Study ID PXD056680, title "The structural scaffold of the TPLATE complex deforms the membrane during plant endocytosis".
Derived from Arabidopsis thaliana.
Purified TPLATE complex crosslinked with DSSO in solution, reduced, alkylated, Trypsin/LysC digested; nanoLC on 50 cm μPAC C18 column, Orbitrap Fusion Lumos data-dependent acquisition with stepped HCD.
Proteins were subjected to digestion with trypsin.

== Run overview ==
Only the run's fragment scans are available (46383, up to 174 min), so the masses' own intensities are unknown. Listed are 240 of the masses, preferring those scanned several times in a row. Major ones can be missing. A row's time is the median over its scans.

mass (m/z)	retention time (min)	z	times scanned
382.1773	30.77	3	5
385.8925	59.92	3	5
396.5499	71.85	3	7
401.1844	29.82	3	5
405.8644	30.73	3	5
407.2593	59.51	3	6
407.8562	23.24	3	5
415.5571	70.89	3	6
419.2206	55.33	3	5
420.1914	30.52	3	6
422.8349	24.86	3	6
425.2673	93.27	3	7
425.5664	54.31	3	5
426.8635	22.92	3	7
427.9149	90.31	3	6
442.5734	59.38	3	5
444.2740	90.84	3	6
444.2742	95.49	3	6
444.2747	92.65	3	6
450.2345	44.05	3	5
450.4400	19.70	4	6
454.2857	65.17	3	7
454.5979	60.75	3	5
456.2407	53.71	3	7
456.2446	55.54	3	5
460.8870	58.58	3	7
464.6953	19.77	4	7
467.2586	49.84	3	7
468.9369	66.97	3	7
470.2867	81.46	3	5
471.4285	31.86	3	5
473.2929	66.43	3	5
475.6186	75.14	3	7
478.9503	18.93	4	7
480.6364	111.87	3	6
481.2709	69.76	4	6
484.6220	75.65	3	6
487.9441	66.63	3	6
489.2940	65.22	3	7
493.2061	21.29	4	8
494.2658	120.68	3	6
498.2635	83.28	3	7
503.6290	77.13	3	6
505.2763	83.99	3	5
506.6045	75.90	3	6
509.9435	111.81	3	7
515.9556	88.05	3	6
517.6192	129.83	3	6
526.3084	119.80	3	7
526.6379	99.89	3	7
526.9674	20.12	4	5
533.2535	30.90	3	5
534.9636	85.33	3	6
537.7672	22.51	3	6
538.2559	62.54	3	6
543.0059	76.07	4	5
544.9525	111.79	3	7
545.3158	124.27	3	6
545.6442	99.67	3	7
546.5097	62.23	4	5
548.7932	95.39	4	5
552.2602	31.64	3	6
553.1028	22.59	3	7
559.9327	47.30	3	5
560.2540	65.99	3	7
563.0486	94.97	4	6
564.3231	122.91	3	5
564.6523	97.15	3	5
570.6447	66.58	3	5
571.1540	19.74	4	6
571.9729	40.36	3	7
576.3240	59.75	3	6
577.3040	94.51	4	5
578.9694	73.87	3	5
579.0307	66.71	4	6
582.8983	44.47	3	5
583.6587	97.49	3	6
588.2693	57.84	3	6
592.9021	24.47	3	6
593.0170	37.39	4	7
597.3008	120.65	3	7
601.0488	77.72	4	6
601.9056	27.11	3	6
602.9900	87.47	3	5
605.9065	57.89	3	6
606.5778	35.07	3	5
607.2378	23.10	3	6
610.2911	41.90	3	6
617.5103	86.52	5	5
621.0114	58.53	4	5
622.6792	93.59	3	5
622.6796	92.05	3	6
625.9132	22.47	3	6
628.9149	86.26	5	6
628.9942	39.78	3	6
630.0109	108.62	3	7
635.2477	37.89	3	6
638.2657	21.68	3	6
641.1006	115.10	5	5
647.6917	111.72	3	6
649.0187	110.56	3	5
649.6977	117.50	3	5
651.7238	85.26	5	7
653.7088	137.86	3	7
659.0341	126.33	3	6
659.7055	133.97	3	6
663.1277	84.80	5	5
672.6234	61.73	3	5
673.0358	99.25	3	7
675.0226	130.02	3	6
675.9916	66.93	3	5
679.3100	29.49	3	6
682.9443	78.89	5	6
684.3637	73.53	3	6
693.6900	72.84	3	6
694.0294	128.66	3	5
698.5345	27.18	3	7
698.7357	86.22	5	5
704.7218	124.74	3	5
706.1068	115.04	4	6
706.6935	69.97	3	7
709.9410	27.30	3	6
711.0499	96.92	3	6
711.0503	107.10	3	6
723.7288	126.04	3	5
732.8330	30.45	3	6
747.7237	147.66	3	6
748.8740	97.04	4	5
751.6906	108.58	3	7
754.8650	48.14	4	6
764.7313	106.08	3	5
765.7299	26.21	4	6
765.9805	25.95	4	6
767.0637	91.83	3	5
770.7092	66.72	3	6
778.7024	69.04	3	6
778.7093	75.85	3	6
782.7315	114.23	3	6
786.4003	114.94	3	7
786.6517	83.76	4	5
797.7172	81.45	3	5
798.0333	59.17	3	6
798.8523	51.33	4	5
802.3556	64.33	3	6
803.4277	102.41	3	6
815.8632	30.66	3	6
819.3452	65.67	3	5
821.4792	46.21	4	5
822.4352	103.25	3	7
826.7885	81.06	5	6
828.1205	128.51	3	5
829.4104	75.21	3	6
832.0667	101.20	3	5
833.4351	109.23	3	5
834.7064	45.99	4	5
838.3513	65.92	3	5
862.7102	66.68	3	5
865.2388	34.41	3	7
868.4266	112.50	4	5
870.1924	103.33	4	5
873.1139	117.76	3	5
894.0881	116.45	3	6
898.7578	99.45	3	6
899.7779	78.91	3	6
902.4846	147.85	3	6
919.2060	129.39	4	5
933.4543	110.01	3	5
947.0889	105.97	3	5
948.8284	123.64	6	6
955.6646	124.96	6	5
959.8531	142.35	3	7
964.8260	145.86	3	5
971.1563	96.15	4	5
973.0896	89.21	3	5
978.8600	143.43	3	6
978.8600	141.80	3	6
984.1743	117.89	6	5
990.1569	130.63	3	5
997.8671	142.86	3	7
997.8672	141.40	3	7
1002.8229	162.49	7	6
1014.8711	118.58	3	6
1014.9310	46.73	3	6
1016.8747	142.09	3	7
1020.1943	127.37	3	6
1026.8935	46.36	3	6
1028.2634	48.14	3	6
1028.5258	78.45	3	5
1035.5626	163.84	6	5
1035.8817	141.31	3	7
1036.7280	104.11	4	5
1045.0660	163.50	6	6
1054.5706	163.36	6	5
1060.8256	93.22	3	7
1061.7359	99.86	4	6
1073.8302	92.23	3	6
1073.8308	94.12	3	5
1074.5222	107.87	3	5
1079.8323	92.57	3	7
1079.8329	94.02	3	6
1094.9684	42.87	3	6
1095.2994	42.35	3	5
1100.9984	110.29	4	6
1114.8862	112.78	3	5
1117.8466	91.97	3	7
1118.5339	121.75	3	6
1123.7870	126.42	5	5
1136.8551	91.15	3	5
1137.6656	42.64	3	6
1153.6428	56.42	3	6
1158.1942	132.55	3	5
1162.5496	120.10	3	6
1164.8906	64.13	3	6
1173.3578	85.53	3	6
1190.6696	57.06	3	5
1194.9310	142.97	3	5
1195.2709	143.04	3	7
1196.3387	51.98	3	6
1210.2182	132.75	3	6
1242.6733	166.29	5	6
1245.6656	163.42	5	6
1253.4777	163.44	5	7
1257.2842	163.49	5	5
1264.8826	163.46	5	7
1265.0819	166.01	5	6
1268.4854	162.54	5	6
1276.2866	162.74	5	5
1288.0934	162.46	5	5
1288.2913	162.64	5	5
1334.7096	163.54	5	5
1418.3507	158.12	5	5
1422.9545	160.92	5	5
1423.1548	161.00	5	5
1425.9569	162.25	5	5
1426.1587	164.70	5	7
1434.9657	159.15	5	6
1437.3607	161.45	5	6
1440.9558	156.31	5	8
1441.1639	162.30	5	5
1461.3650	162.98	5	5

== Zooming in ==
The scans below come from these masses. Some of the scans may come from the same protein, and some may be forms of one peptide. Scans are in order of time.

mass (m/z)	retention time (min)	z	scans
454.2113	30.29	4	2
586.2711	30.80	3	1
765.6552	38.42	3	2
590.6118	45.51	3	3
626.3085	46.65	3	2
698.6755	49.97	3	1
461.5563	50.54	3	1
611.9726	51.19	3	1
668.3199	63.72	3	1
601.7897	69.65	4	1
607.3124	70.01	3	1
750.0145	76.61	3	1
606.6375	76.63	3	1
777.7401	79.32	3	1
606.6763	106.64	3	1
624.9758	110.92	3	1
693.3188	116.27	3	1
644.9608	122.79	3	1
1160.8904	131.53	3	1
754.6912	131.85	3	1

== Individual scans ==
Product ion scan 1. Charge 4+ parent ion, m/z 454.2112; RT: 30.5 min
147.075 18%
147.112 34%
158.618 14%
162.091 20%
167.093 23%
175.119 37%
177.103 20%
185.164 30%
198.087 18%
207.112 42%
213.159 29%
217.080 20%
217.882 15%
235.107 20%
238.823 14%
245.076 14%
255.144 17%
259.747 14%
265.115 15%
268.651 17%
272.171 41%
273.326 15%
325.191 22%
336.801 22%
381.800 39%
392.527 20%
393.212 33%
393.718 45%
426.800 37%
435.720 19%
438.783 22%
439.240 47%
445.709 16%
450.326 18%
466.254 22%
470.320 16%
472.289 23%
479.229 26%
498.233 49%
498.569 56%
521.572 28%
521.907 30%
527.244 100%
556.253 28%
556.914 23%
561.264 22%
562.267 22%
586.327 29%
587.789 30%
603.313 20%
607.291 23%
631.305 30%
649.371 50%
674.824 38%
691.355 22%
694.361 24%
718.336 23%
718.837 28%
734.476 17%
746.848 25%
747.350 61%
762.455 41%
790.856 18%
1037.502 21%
What it could be:
1. FSSGSSSHQEH[+57.0215]NSLPR (confidence 55%)
2. FSSGSSSH[+57.0215]QEHNSLPR (confidence 10%)
3. FSSGSSSHQE[+57.0215]HNSLPR (confidence 10%)
Same sequence; the site is what is uncertain.
From: Transcription factor bHLH129 (BHLH129, Q9ZW81), if the peptide is right
Peak identities (top candidate): 175.119 y1; 272.171 y2; 472.289 y4; 586.327 y5; 1037.502 y8; 587.789 y9(2+); 631.305 y10(2+); 674.824 y11(2+); 718.336 y12(2+); 479.229 y12(3+); 746.848 y13(2+); 498.233 y13(3+); 527.244 y14(3+); 556.253 y15(3+); 235.107 b2; 255.144 y2-NH3; 207.112 a2; 498.569 y13(3+) iso1; 718.837 y12(2+) iso1

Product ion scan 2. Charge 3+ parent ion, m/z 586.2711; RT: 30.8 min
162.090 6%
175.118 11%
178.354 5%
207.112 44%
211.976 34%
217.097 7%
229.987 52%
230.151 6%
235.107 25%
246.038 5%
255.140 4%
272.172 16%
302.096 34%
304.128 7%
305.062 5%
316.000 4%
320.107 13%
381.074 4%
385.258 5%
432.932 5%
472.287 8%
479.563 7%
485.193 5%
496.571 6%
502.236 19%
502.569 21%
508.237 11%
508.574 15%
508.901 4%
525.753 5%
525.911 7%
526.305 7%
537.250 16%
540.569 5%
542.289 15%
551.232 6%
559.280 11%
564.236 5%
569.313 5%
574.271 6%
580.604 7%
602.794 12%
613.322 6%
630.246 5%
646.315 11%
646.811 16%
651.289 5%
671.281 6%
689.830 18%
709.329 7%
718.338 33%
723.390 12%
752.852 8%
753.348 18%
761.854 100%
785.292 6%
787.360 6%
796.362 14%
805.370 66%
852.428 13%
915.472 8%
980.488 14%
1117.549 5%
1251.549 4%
What it could be:
1. FSSGSSSHQEHNSLPR (confidence 99%)
From: Transcription factor bHLH129 (BHLH129, Q9ZW81)
Peak identities: 175.118 y1; 272.172 y2; 385.258 y3; 472.287 y4; 723.390 y6; 852.428 y7; 980.488 y8; 1117.549 y9; 559.280 y9(2+); 602.794 y10(2+); 646.315 y11(2+); 689.830 y12(2+); 718.338 y13(2+); 761.854 y14(2+); 508.237 y14(3+); 805.370 y15(2+); 537.250 y15(3+); 235.107 b2; 709.329 y13-H2O(2+); 752.852 y14-H2O(2+); 753.348 y14-NH3(2+); 796.362 y15-H2O(2+); 217.097 b2-H2O; 304.128 b3-H2O; 207.112 a2; 580.604 p-NH3(3+); 508.574 y14(3+) iso1; 646.811 y11(2+) iso1

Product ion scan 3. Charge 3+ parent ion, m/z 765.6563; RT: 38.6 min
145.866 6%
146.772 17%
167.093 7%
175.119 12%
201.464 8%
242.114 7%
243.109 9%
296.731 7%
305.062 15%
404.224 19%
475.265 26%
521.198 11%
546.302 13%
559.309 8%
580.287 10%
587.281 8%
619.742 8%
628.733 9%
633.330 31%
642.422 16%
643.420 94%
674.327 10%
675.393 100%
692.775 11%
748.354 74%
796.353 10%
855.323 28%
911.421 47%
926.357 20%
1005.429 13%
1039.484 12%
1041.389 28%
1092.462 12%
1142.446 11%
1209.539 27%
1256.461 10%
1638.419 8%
What it could be:
1. STAH[+57.0215]DGGGDADTNQYDSAAGATR (confidence 55%)
2. STAHDGGGD[+57.0215]ADTNQYDSAAGATR (confidence 5%)
3. STAHD[+57.0215]GGGDADTNQYDSAAGATR (confidence 5%)
Same sequence; the site is what is uncertain.
From: Transcription factor bHLH129 (BHLH129, Q9ZW81), if the peptide is right
Peak identities (top candidate): 175.119 y1; 404.224 y4; 475.265 y5; 546.302 y6; 633.330 y7; 748.354 y8; 911.421 y9; 1039.484 y10; 855.323 b9; 926.357 b10; 1041.389 b11; 521.198 b11(2+); 1142.446 b12; 1256.461 b13; 628.733 b13(2+); 692.775 b14(2+); 242.114 b3-H2O; 619.742 b13-H2O(2+); 243.109 NQ internal

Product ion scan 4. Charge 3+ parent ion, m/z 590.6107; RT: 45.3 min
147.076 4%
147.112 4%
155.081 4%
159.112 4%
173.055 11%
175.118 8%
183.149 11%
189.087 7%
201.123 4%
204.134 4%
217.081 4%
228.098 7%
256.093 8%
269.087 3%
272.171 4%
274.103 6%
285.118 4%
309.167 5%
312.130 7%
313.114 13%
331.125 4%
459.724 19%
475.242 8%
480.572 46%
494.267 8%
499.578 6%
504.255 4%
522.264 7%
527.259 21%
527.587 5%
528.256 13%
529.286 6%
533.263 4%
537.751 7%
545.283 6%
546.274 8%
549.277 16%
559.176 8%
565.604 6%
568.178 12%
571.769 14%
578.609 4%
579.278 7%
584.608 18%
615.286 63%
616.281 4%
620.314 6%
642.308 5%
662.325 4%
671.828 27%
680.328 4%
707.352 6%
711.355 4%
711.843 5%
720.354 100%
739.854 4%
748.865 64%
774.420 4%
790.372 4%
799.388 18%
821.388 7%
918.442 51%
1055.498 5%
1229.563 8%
What it could be:
1. GDTGPISSHPNSAGGYPR (confidence 99%)
From: Protein PHYTOCHROME-DEPENDENT LATE-FLOWERING (PHL, F4IDB2)
Peak identities: 175.118 y1; 272.171 y2; 549.277 y5; 620.314 y6; 707.352 y7; 821.388 y8; 918.442 y9; 459.724 y9(2+); 1055.498 y10; 528.256 y10(2+); 571.769 y11(2+); 1229.563 y12; 615.286 y12(2+); 671.828 y13(2+); 720.354 y14(2+); 748.865 y15(2+); 499.578 y15(3+); 799.388 y16(2+); 533.263 y16(3+); 173.055 b2; 274.103 b3; 331.125 b4; 711.355 y14-H2O(2+); 711.843 y14-NH3(2+); 739.854 y15-H2O(2+); 256.093 b3-H2O; 313.114 b4-H2O; 584.608 p-H2O(3+); 155.081 GP internal; 189.087 DT-CO internal; 201.123 IS internal; 217.081 DT internal; 312.130 SSH internal; 522.264 PISSH internal

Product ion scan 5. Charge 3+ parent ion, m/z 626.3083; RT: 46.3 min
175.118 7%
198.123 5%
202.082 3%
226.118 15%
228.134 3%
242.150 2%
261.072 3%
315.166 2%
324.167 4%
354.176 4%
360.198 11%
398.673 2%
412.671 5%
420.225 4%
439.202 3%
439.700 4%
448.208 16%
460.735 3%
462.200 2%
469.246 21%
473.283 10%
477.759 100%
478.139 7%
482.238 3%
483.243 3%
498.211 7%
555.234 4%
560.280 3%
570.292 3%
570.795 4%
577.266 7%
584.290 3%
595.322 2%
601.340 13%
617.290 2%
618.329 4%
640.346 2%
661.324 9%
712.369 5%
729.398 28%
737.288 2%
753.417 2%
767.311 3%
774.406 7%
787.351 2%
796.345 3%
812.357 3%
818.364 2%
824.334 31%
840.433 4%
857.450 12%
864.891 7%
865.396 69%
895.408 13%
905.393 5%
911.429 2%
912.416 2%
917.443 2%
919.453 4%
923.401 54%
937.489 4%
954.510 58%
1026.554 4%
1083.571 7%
What it could be:
1. [+43.0058]-VSHMGPDGVPQQQLGQR (confidence 40%)
From: Protein PHYTOCHROME-DEPENDENT LATE-FLOWERING (PHL, F4IDB2), if the peptide is right
Peak identities: 175.118 y1; 360.198 y3; 473.283 y4; 601.340 y5; 729.398 y6; 857.450 y7; 954.510 y8; 477.759 y8(2+); 498.211 b4; 555.234 b5; 767.311 b7; 824.334 b8; 412.671 b8(2+); 923.401 b9; 462.200 b9(2+); 712.369 y6-NH3; 840.433 y7-NH3; 937.489 y8-NH3; 469.246 y8-NH3(2+); 905.393 b9-H2O; 895.408 a9; 198.123 PQ-CO internal; 226.118 PQ internal; 242.150 QL internal; 354.176 PQQ internal; 482.238 PQQQ internal; 595.322 PQQQL internal

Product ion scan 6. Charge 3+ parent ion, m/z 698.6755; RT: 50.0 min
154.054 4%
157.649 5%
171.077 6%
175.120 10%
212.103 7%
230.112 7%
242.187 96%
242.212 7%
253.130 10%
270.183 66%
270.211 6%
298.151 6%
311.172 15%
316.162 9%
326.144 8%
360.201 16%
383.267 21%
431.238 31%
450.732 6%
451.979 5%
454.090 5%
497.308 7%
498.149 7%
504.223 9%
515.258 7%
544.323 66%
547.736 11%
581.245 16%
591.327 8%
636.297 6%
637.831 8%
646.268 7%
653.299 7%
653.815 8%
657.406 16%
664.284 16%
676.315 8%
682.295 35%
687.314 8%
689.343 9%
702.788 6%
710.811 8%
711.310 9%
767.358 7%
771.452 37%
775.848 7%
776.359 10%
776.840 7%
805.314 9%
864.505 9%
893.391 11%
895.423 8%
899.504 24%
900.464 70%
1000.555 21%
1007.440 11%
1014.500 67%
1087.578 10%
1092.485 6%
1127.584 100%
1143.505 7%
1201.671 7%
What it could be:
1. HGNTGNTPNNSTQNILANAR (confidence 99%)
From: Protein PHYTOCHROME-DEPENDENT LATE-FLOWERING (PHL, F4IDB2)
Peak identities: 175.120 y1; 360.201 y3; 431.238 y4; 544.323 y5; 657.406 y6; 771.452 y7; 899.504 y8; 1000.555 y9; 1087.578 y10; 581.245 b6; 682.295 b7; 893.391 b9; 1007.440 b10; 504.223 b10(2+); 547.736 b11(2+); 775.848 b15(2+); 664.284 b7-H2O

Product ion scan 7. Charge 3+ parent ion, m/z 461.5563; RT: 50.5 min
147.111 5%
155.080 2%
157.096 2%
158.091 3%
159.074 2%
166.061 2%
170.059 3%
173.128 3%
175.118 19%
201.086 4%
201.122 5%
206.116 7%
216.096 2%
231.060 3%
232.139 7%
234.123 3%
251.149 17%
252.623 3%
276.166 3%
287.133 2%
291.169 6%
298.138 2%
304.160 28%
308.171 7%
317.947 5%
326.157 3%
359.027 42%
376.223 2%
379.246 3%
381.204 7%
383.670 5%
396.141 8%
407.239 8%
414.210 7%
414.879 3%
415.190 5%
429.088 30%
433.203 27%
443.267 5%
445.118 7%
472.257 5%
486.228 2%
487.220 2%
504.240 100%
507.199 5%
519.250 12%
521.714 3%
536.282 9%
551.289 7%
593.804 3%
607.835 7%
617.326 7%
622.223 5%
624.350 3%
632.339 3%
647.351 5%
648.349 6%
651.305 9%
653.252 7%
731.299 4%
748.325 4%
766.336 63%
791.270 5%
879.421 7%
What it could be:
1. LHGVEDDIAEER (confidence 99%)
From: Coiled-coil domain-containing protein SCD2 (SCD2, Q8RWD5)
Peak identities: 175.118 y1; 304.160 y2; 433.203 y3; 504.240 y4; 252.623 y4(2+); 617.326 y5; 251.149 b2; 308.171 b3; 407.239 b4; 536.282 b5; 651.305 b6; 326.157 b6(2+); 766.336 b7; 383.670 b7(2+); 879.421 b8; 158.091 y1-NH3; 287.133 y2-NH3; 415.190 y3-H2O; 486.228 y4-H2O; 748.325 b7-H2O; 379.246 a4; 157.096 GV internal; 201.086 AE internal; 231.060 DD internal

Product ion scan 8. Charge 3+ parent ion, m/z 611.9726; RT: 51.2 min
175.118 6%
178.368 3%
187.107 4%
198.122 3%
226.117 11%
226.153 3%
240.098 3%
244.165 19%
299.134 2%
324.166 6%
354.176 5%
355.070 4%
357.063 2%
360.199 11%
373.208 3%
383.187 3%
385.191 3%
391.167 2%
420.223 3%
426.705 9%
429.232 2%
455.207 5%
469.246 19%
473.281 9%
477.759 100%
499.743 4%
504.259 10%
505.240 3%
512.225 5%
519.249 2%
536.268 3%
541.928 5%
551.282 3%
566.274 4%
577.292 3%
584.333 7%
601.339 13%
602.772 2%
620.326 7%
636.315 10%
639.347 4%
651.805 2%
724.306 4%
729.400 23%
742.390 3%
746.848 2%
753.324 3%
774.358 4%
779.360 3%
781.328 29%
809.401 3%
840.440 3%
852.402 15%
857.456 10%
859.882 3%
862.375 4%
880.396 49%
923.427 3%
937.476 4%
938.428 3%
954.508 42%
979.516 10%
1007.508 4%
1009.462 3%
What it could be:
1. VSHMGPDGVPQQQLGQR (confidence 99%)
From: Protein PHYTOCHROME-DEPENDENT LATE-FLOWERING (PHL, F4IDB2)
Peak identities: 175.118 y1; 360.199 y3; 473.281 y4; 601.339 y5; 729.400 y6; 857.456 y7; 429.232 y7(2+); 954.508 y8; 477.759 y8(2+); 187.107 b2; 324.166 b3; 455.207 b4; 512.225 b5; 724.306 b7; 781.328 b8; 391.167 b8(2+); 880.396 b9; 937.476 y8-NH3; 469.246 y8-NH3(2+); 852.402 a9; 198.122 PQ-CO internal; 226.117 PQ internal; 354.176 PQQ internal

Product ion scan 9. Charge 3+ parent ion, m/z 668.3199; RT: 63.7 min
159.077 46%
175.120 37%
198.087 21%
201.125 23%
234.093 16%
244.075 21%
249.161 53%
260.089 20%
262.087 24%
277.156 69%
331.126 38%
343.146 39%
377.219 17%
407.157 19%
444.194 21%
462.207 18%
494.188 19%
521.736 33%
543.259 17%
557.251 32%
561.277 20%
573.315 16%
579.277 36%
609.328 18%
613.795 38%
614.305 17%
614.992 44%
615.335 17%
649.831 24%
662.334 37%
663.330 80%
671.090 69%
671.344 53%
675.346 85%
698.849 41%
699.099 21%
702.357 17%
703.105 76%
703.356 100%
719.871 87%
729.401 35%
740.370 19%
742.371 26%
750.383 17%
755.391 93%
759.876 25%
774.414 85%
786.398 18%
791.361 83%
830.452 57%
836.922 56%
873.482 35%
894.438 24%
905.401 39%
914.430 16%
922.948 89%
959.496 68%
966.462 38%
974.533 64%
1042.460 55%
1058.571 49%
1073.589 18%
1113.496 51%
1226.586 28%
What it could be:
1. ASGDYAIVIAHNPDSDTTR (confidence 99%)
From: Large ribosomal subunit protein uL2z (RPL8A, P46286)
Peak identities: 175.120 y1; 377.219 y3; 579.277 y5; 791.361 y7; 905.401 y8; 1042.460 y9; 521.736 y9(2+); 1113.496 y10; 557.251 y10(2+); 1226.586 y11; 613.795 y11(2+); 663.330 y12(2+); 719.871 y13(2+); 755.391 y14(2+); 836.922 y15(2+); 894.438 y16(2+); 922.948 y17(2+); 966.462 y18(2+); 159.077 b2; 331.126 b4; 494.188 b5; 444.194 y8-H2O(2+); 914.430 y17-NH3(2+); 198.087 b3-H2O; 260.089 SGD internal; 407.157 GDYA internal

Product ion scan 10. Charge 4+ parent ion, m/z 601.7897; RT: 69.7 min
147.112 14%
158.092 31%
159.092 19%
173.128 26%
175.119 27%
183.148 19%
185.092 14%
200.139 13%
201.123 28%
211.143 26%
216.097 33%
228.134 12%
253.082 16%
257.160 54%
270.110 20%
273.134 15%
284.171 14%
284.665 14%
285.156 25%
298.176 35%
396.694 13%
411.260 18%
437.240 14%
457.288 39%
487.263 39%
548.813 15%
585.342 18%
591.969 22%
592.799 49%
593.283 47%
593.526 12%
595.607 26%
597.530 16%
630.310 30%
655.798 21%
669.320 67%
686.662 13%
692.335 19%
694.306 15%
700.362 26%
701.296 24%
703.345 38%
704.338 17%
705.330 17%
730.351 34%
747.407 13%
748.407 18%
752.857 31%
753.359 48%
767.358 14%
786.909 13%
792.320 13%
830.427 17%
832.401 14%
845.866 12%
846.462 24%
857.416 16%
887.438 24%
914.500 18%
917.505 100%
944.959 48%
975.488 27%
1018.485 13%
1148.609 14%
What it could be:
1. TNNWDNSSSHISFTIDQPGKR (confidence 99%)
From: Transcription factor bHLH129 (BHLH129, Q9ZW81)
Peak identities: 175.119 y1; 457.288 y4; 585.342 y5; 914.500 y8; 1148.609 y10; 786.909 y14(2+); 830.427 y15(2+); 887.438 y16(2+); 591.969 y16(3+); 944.959 y17(2+); 630.310 y17(3+); 692.335 y18(3+); 730.351 y19(3+); 216.097 b2; 158.092 y1-NH3; 284.665 y5-NH3(2+); 597.530 p-NH3(4+); 159.092 W immonium

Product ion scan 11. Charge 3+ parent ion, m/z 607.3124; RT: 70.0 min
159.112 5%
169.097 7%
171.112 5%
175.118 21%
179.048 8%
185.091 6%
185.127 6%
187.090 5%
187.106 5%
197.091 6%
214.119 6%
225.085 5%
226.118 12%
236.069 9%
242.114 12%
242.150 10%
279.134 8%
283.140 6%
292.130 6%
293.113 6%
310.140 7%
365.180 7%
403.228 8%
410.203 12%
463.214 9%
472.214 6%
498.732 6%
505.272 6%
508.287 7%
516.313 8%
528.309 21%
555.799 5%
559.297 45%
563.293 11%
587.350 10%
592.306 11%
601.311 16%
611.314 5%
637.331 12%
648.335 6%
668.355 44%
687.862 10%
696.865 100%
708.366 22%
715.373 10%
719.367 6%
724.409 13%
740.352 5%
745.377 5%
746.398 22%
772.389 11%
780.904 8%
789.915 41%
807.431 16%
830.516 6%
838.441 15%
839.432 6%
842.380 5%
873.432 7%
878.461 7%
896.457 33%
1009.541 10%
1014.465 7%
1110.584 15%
What it could be: unassigned

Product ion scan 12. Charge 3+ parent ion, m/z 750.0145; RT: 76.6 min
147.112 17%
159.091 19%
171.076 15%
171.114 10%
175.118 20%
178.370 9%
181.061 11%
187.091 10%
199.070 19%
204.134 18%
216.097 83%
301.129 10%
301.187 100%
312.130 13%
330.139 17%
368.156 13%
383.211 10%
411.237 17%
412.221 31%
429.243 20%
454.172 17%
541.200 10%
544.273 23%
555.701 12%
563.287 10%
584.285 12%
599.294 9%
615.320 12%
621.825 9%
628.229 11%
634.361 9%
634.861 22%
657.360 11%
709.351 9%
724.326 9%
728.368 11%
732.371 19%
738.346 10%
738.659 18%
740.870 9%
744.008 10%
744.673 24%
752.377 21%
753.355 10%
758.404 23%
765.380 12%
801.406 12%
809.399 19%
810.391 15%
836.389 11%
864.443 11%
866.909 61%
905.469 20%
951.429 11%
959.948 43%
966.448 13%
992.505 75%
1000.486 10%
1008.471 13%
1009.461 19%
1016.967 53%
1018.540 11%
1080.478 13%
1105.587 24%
Relative to scan 10, this peptide measures about 156.11 Da lighter. The peaks in common include scan 10's b2. Shifted by that mass, divided by the ion's charge: scan 10's y4 to 301.187 (y3 here), y5 to 429.243 (y4 here), y8 to 758.404 (y7 here), y10 to 992.505 (y9 here), y15(2+) to 752.377 (y14(2+) here).
What it could be:
1. TNNWDNSSSHISFTIDQPGK (confidence 99%)
From: Transcription factor bHLH129 (BHLH129, Q9ZW81)
Peak identities: 147.112 y1; 204.134 y2; 301.187 y3; 429.243 y4; 544.273 y5; 657.360 y6; 758.404 y7; 905.469 y8; 992.505 y9; 1105.587 y10; 621.825 y11(2+); 752.377 y14(2+); 809.399 y15(2+); 866.909 y16(2+); 959.948 y17(2+); 1016.967 y18(2+); 216.097 b2; 330.139 b3; 411.237 y4-H2O; 412.221 y4-NH3; 951.429 y17-NH3(2+); 1008.471 y18-NH3(2+); 199.070 b2-NH3; 312.130 b3-H2O; 744.008 p-H2O(3+); 301.129 NW internal; 159.091 W immonium

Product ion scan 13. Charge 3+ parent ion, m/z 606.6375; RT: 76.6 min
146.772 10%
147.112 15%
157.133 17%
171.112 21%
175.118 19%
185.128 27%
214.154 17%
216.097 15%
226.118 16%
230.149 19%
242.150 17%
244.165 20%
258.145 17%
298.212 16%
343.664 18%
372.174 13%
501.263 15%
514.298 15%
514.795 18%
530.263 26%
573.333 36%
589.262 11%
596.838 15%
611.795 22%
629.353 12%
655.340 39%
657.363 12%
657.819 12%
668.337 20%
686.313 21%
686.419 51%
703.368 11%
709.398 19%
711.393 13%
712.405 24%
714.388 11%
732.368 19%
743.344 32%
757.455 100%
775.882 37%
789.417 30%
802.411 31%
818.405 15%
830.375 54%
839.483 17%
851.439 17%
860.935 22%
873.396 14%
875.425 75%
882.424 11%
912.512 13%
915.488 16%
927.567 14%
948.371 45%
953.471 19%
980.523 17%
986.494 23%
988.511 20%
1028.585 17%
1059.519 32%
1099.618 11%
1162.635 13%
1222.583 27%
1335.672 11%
What it could be:
1. AVNC[+57.0215]TDTEGIALNQLAK (confidence 90%)
From: Anaphase-promoting complex subunit 8 (APC8, Q9STS3)
Peak identities: 147.112 y1; 230.149 y4(2+); 573.333 y5; 686.419 y6; 757.455 y7; 927.567 y9; 171.112 b2; 948.371 b9; 242.150 GIA internal; 298.212 IAL internal

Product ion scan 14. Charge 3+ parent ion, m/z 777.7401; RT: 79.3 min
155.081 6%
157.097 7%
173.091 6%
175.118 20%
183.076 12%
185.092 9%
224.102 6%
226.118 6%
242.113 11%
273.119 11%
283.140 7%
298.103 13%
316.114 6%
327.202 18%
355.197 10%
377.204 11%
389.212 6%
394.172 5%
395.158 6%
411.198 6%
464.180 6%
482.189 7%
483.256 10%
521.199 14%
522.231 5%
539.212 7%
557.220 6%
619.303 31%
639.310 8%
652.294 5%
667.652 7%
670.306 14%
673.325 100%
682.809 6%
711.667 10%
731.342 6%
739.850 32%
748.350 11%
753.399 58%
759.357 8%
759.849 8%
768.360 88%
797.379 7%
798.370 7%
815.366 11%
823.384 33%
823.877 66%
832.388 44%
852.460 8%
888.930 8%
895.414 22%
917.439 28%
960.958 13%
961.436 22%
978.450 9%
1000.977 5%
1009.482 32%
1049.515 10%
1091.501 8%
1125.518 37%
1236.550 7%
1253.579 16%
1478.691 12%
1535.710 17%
What it could be:
1. [+57.0215]-SQPLQDAPNSSLALVPPQQQR (confidence 40%)
From: Protein PHYTOCHROME-DEPENDENT LATE-FLOWERING (PHL, F4IDB2), if the peptide is right
Peak identities: 175.118 y1; 753.399 y6; 377.204 y6(2+); 852.460 y7; 273.119 b2; 483.256 b4; 797.379 b7

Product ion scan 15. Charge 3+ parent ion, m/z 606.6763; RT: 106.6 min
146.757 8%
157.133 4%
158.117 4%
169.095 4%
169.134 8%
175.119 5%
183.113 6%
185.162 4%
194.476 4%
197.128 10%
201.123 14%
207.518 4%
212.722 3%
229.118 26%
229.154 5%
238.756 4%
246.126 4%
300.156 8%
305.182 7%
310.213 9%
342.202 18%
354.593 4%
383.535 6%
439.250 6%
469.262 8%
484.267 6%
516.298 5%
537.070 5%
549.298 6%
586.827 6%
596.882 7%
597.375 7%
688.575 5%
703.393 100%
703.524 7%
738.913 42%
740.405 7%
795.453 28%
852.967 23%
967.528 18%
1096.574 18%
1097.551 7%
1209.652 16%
What it could be:
1. IDIAPVLEGAVQH[+57.0215]IASK (confidence 70%)
From: Actin-related protein 7 (ARP7, Q8L4Y5), if the peptide is right
Peak identities: 305.182 y3; 740.405 y6; 967.528 y9; 484.267 y9(2+); 1096.574 y10; 1209.652 y11; 703.393 y13(2+); 738.913 y14(2+); 795.453 y15(2+); 852.967 y16(2+); 229.118 b2; 342.202 b3; 201.123 a2; 169.134 PV-CO internal; 197.128 PV internal; 300.156 DIA internal; 310.213 PVL internal

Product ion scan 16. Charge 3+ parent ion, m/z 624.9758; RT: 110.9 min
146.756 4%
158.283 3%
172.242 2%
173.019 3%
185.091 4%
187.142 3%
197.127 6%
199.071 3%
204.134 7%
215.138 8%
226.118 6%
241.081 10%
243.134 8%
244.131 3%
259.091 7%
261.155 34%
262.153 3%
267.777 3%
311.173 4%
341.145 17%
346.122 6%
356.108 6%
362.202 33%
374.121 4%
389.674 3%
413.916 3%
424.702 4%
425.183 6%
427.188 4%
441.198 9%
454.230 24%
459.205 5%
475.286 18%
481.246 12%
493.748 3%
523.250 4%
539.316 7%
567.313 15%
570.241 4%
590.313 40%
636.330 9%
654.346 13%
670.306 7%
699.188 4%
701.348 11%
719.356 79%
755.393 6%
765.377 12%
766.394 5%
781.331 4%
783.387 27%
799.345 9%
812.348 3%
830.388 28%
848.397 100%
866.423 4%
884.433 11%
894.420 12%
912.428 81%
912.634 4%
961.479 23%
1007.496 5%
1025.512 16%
What it could be:
1. LPQDLSEEIEEDLTGGK (confidence 75%)
Peak identities: 204.134 y2; 261.155 y3; 362.202 y4; 475.286 y5; 590.313 y6; 719.356 y7; 848.397 y8; 424.702 y8(2+); 961.479 y9; 481.246 y9(2+); 454.230 b4; 567.313 b5; 654.346 b6; 783.387 b7; 912.428 b8; 1025.512 b9; 244.131 y3-NH3; 701.348 y7-H2O; 830.388 y8-H2O; 636.330 b6-H2O; 765.377 b7-H2O; 894.420 b8-H2O; 1007.496 b9-H2O; 539.316 a5; 755.393 a7; 884.433 a8; 187.142 LT-CO internal; 197.127 LT-H2O internal; 215.138 LT internal; 226.118 PQ internal; 241.081 EE-H2O internal; 243.134 EI internal; 259.091 EE internal; 341.145 PQD internal; 346.122 SEE internal; 356.108 EED-H2O internal; 374.121 EED internal; 459.205 LSEE internal; 670.306 PQDLSE internal

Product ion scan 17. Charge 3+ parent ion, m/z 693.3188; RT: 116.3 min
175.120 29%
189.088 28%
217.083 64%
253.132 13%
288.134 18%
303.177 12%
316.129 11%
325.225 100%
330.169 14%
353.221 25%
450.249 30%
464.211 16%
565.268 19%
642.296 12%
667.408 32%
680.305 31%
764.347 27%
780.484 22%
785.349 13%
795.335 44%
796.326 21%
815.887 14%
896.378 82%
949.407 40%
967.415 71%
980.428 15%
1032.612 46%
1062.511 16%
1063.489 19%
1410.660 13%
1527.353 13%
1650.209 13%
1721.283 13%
What it could be:
1. SELESAFYALATDDDFQR (confidence 99%)
From: Tryptophan synthase beta chain 1, chloroplastic (TSB1, P14671)
Peak identities: 175.120 y1; 303.177 y2; 450.249 y3; 565.268 y4; 680.305 y5; 795.335 y6; 896.378 y7; 967.415 y8; 217.083 b2; 330.169 b3; 764.347 b7; 949.407 y8-H2O; 1063.489 y9-NH3; 980.428 b9-H2O; 189.088 a2

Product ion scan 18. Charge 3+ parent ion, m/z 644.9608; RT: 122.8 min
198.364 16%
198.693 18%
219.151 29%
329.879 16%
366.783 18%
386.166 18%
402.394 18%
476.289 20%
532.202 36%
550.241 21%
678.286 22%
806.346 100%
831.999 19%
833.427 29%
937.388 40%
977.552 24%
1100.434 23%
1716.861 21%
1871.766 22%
What it could be:
1. FGLEC[+57.0215]IIYMGAQDMER (confidence 90%)
From: Tryptophan synthase beta chain 1, chloroplastic (TSB1, P14671)
Peak identities: 678.286 y5; 806.346 y7; 937.388 y8; 1100.434 y9; 833.427 b7

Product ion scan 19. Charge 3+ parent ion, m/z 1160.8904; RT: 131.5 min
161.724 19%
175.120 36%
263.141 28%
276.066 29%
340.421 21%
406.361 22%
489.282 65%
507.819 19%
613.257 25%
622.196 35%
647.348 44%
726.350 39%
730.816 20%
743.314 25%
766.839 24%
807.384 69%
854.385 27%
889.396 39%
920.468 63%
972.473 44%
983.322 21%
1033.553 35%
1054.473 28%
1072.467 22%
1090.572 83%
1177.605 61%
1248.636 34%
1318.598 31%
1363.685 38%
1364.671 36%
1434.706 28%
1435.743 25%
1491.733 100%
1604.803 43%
What it could be:
1. FVPSQEGNIC[+57.0215]SVC[+57.0215]DLAVIGADASGLLC[+57.0215]SASQVR (confidence 90%)
From: Coatomer subunit alpha-2 (At2g21390, Q9SJT9)
Peak identities: 175.120 y1; 489.282 y4; 647.348 y6; 807.384 y7; 920.468 y8; 1033.553 y9; 1090.572 y10; 1177.605 y11; 1248.636 y12; 1363.685 y13; 1434.706 y14; 1491.733 y15; 1604.803 y16; 972.473 b9; 1318.598 b12; 276.066 C[+57.0215]D internal; 613.257 PSQEGN internal

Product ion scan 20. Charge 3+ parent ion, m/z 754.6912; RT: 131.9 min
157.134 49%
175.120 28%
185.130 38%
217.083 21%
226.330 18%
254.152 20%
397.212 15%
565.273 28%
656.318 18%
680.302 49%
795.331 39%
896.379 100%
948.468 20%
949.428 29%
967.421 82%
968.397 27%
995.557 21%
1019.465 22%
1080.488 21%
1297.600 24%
Relative to scan 17, the neutral mass is about 184.12 Da heavier. Recurring here: that scan's y1, y4, y5, y6, y7 and y8. Moved by the same mass: scan 17's b7 to 948.468 (b9 here).
What it could be:
1. ALSELESAFYALATDDDFQR (confidence 90%)
From: Tryptophan synthase beta chain 1, chloroplastic (TSB1, P14671)
Peak identities: 175.120 y1; 565.273 y4; 680.302 y5; 795.331 y6; 896.379 y7; 967.421 y8; 185.130 b2; 948.468 b9; 254.152 b3-H2O; 157.134 a2; 217.083 SE internal

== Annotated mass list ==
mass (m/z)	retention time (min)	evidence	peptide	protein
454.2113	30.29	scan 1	FSSGSSSHQEH[+57.0215]NSLPR (uncertain)	BHLH129, if the peptide is right
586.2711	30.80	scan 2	FSSGSSSHQEHNSLPR	BHLH129
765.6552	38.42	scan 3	STAH[+57.0215]DGGGDADTNQYDSAAGATR (uncertain)	BHLH129, if the peptide is right
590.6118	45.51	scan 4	GDTGPISSHPNSAGGYPR	PHL
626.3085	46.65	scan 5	[+43.0058]-VSHMGPDGVPQQQLGQR (only a guess)	PHL, if the peptide is right
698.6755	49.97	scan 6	HGNTGNTPNNSTQNILANAR	PHL
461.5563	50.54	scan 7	LHGVEDDIAEER	SCD2
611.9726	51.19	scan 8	VSHMGPDGVPQQQLGQR	PHL
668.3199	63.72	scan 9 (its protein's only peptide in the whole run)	ASGDYAIVIAHNPDSDTTR	RPL8A (rests on one peptide)
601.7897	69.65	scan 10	TNNWDNSSSHISFTIDQPGKR	BHLH129
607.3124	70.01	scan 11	unknown	-
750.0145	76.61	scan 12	TNNWDNSSSHISFTIDQPGK	BHLH129
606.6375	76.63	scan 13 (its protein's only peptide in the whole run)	AVNC[+57.0215]TDTEGIALNQLAK	APC8 (rests on one peptide)
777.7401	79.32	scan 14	[+57.0215]-SQPLQDAPNSSLALVPPQQQR (only a guess)	PHL, if the peptide is right
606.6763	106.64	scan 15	IDIAPVLEGAVQH[+57.0215]IASK (uncertain)	ARP7, if the peptide is right
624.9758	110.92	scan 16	LPQDLSEEIEEDLTGGK (uncertain)	-
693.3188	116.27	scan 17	SELESAFYALATDDDFQR	TSB1
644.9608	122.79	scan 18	FGLEC[+57.0215]IIYMGAQDMER	TSB1
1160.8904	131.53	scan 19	FVPSQEGNIC[+57.0215]SVC[+57.0215]DLAVIGADASGLLC[+57.0215]SASQVR	At2g21390
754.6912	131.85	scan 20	ALSELESAFYALATDDDFQR	TSB1

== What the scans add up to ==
- Scans 2, 10 and 12: 3 peptides of Transcription factor bHLH129 (BHLH129, Q9ZW81). These scans cover residues 132-147 and 173-193 of its 297 residues. Scans 1 and 3 may belong here too.
- Scans 4, 6 and 8: 3 peptides of Protein PHYTOCHROME-DEPENDENT LATE-FLOWERING (PHL, F4IDB2). These scans cover residues 377-393, 821-838 and 863-882 of its 1325 residues. Scans 5 and 14 may belong here too.
- Scans 17, 18 and 20: 3 peptides of Tryptophan synthase beta chain 1, chloroplastic (TSB1, P14671). These scans cover residues 96-115 and 204-219 of its 470 residues.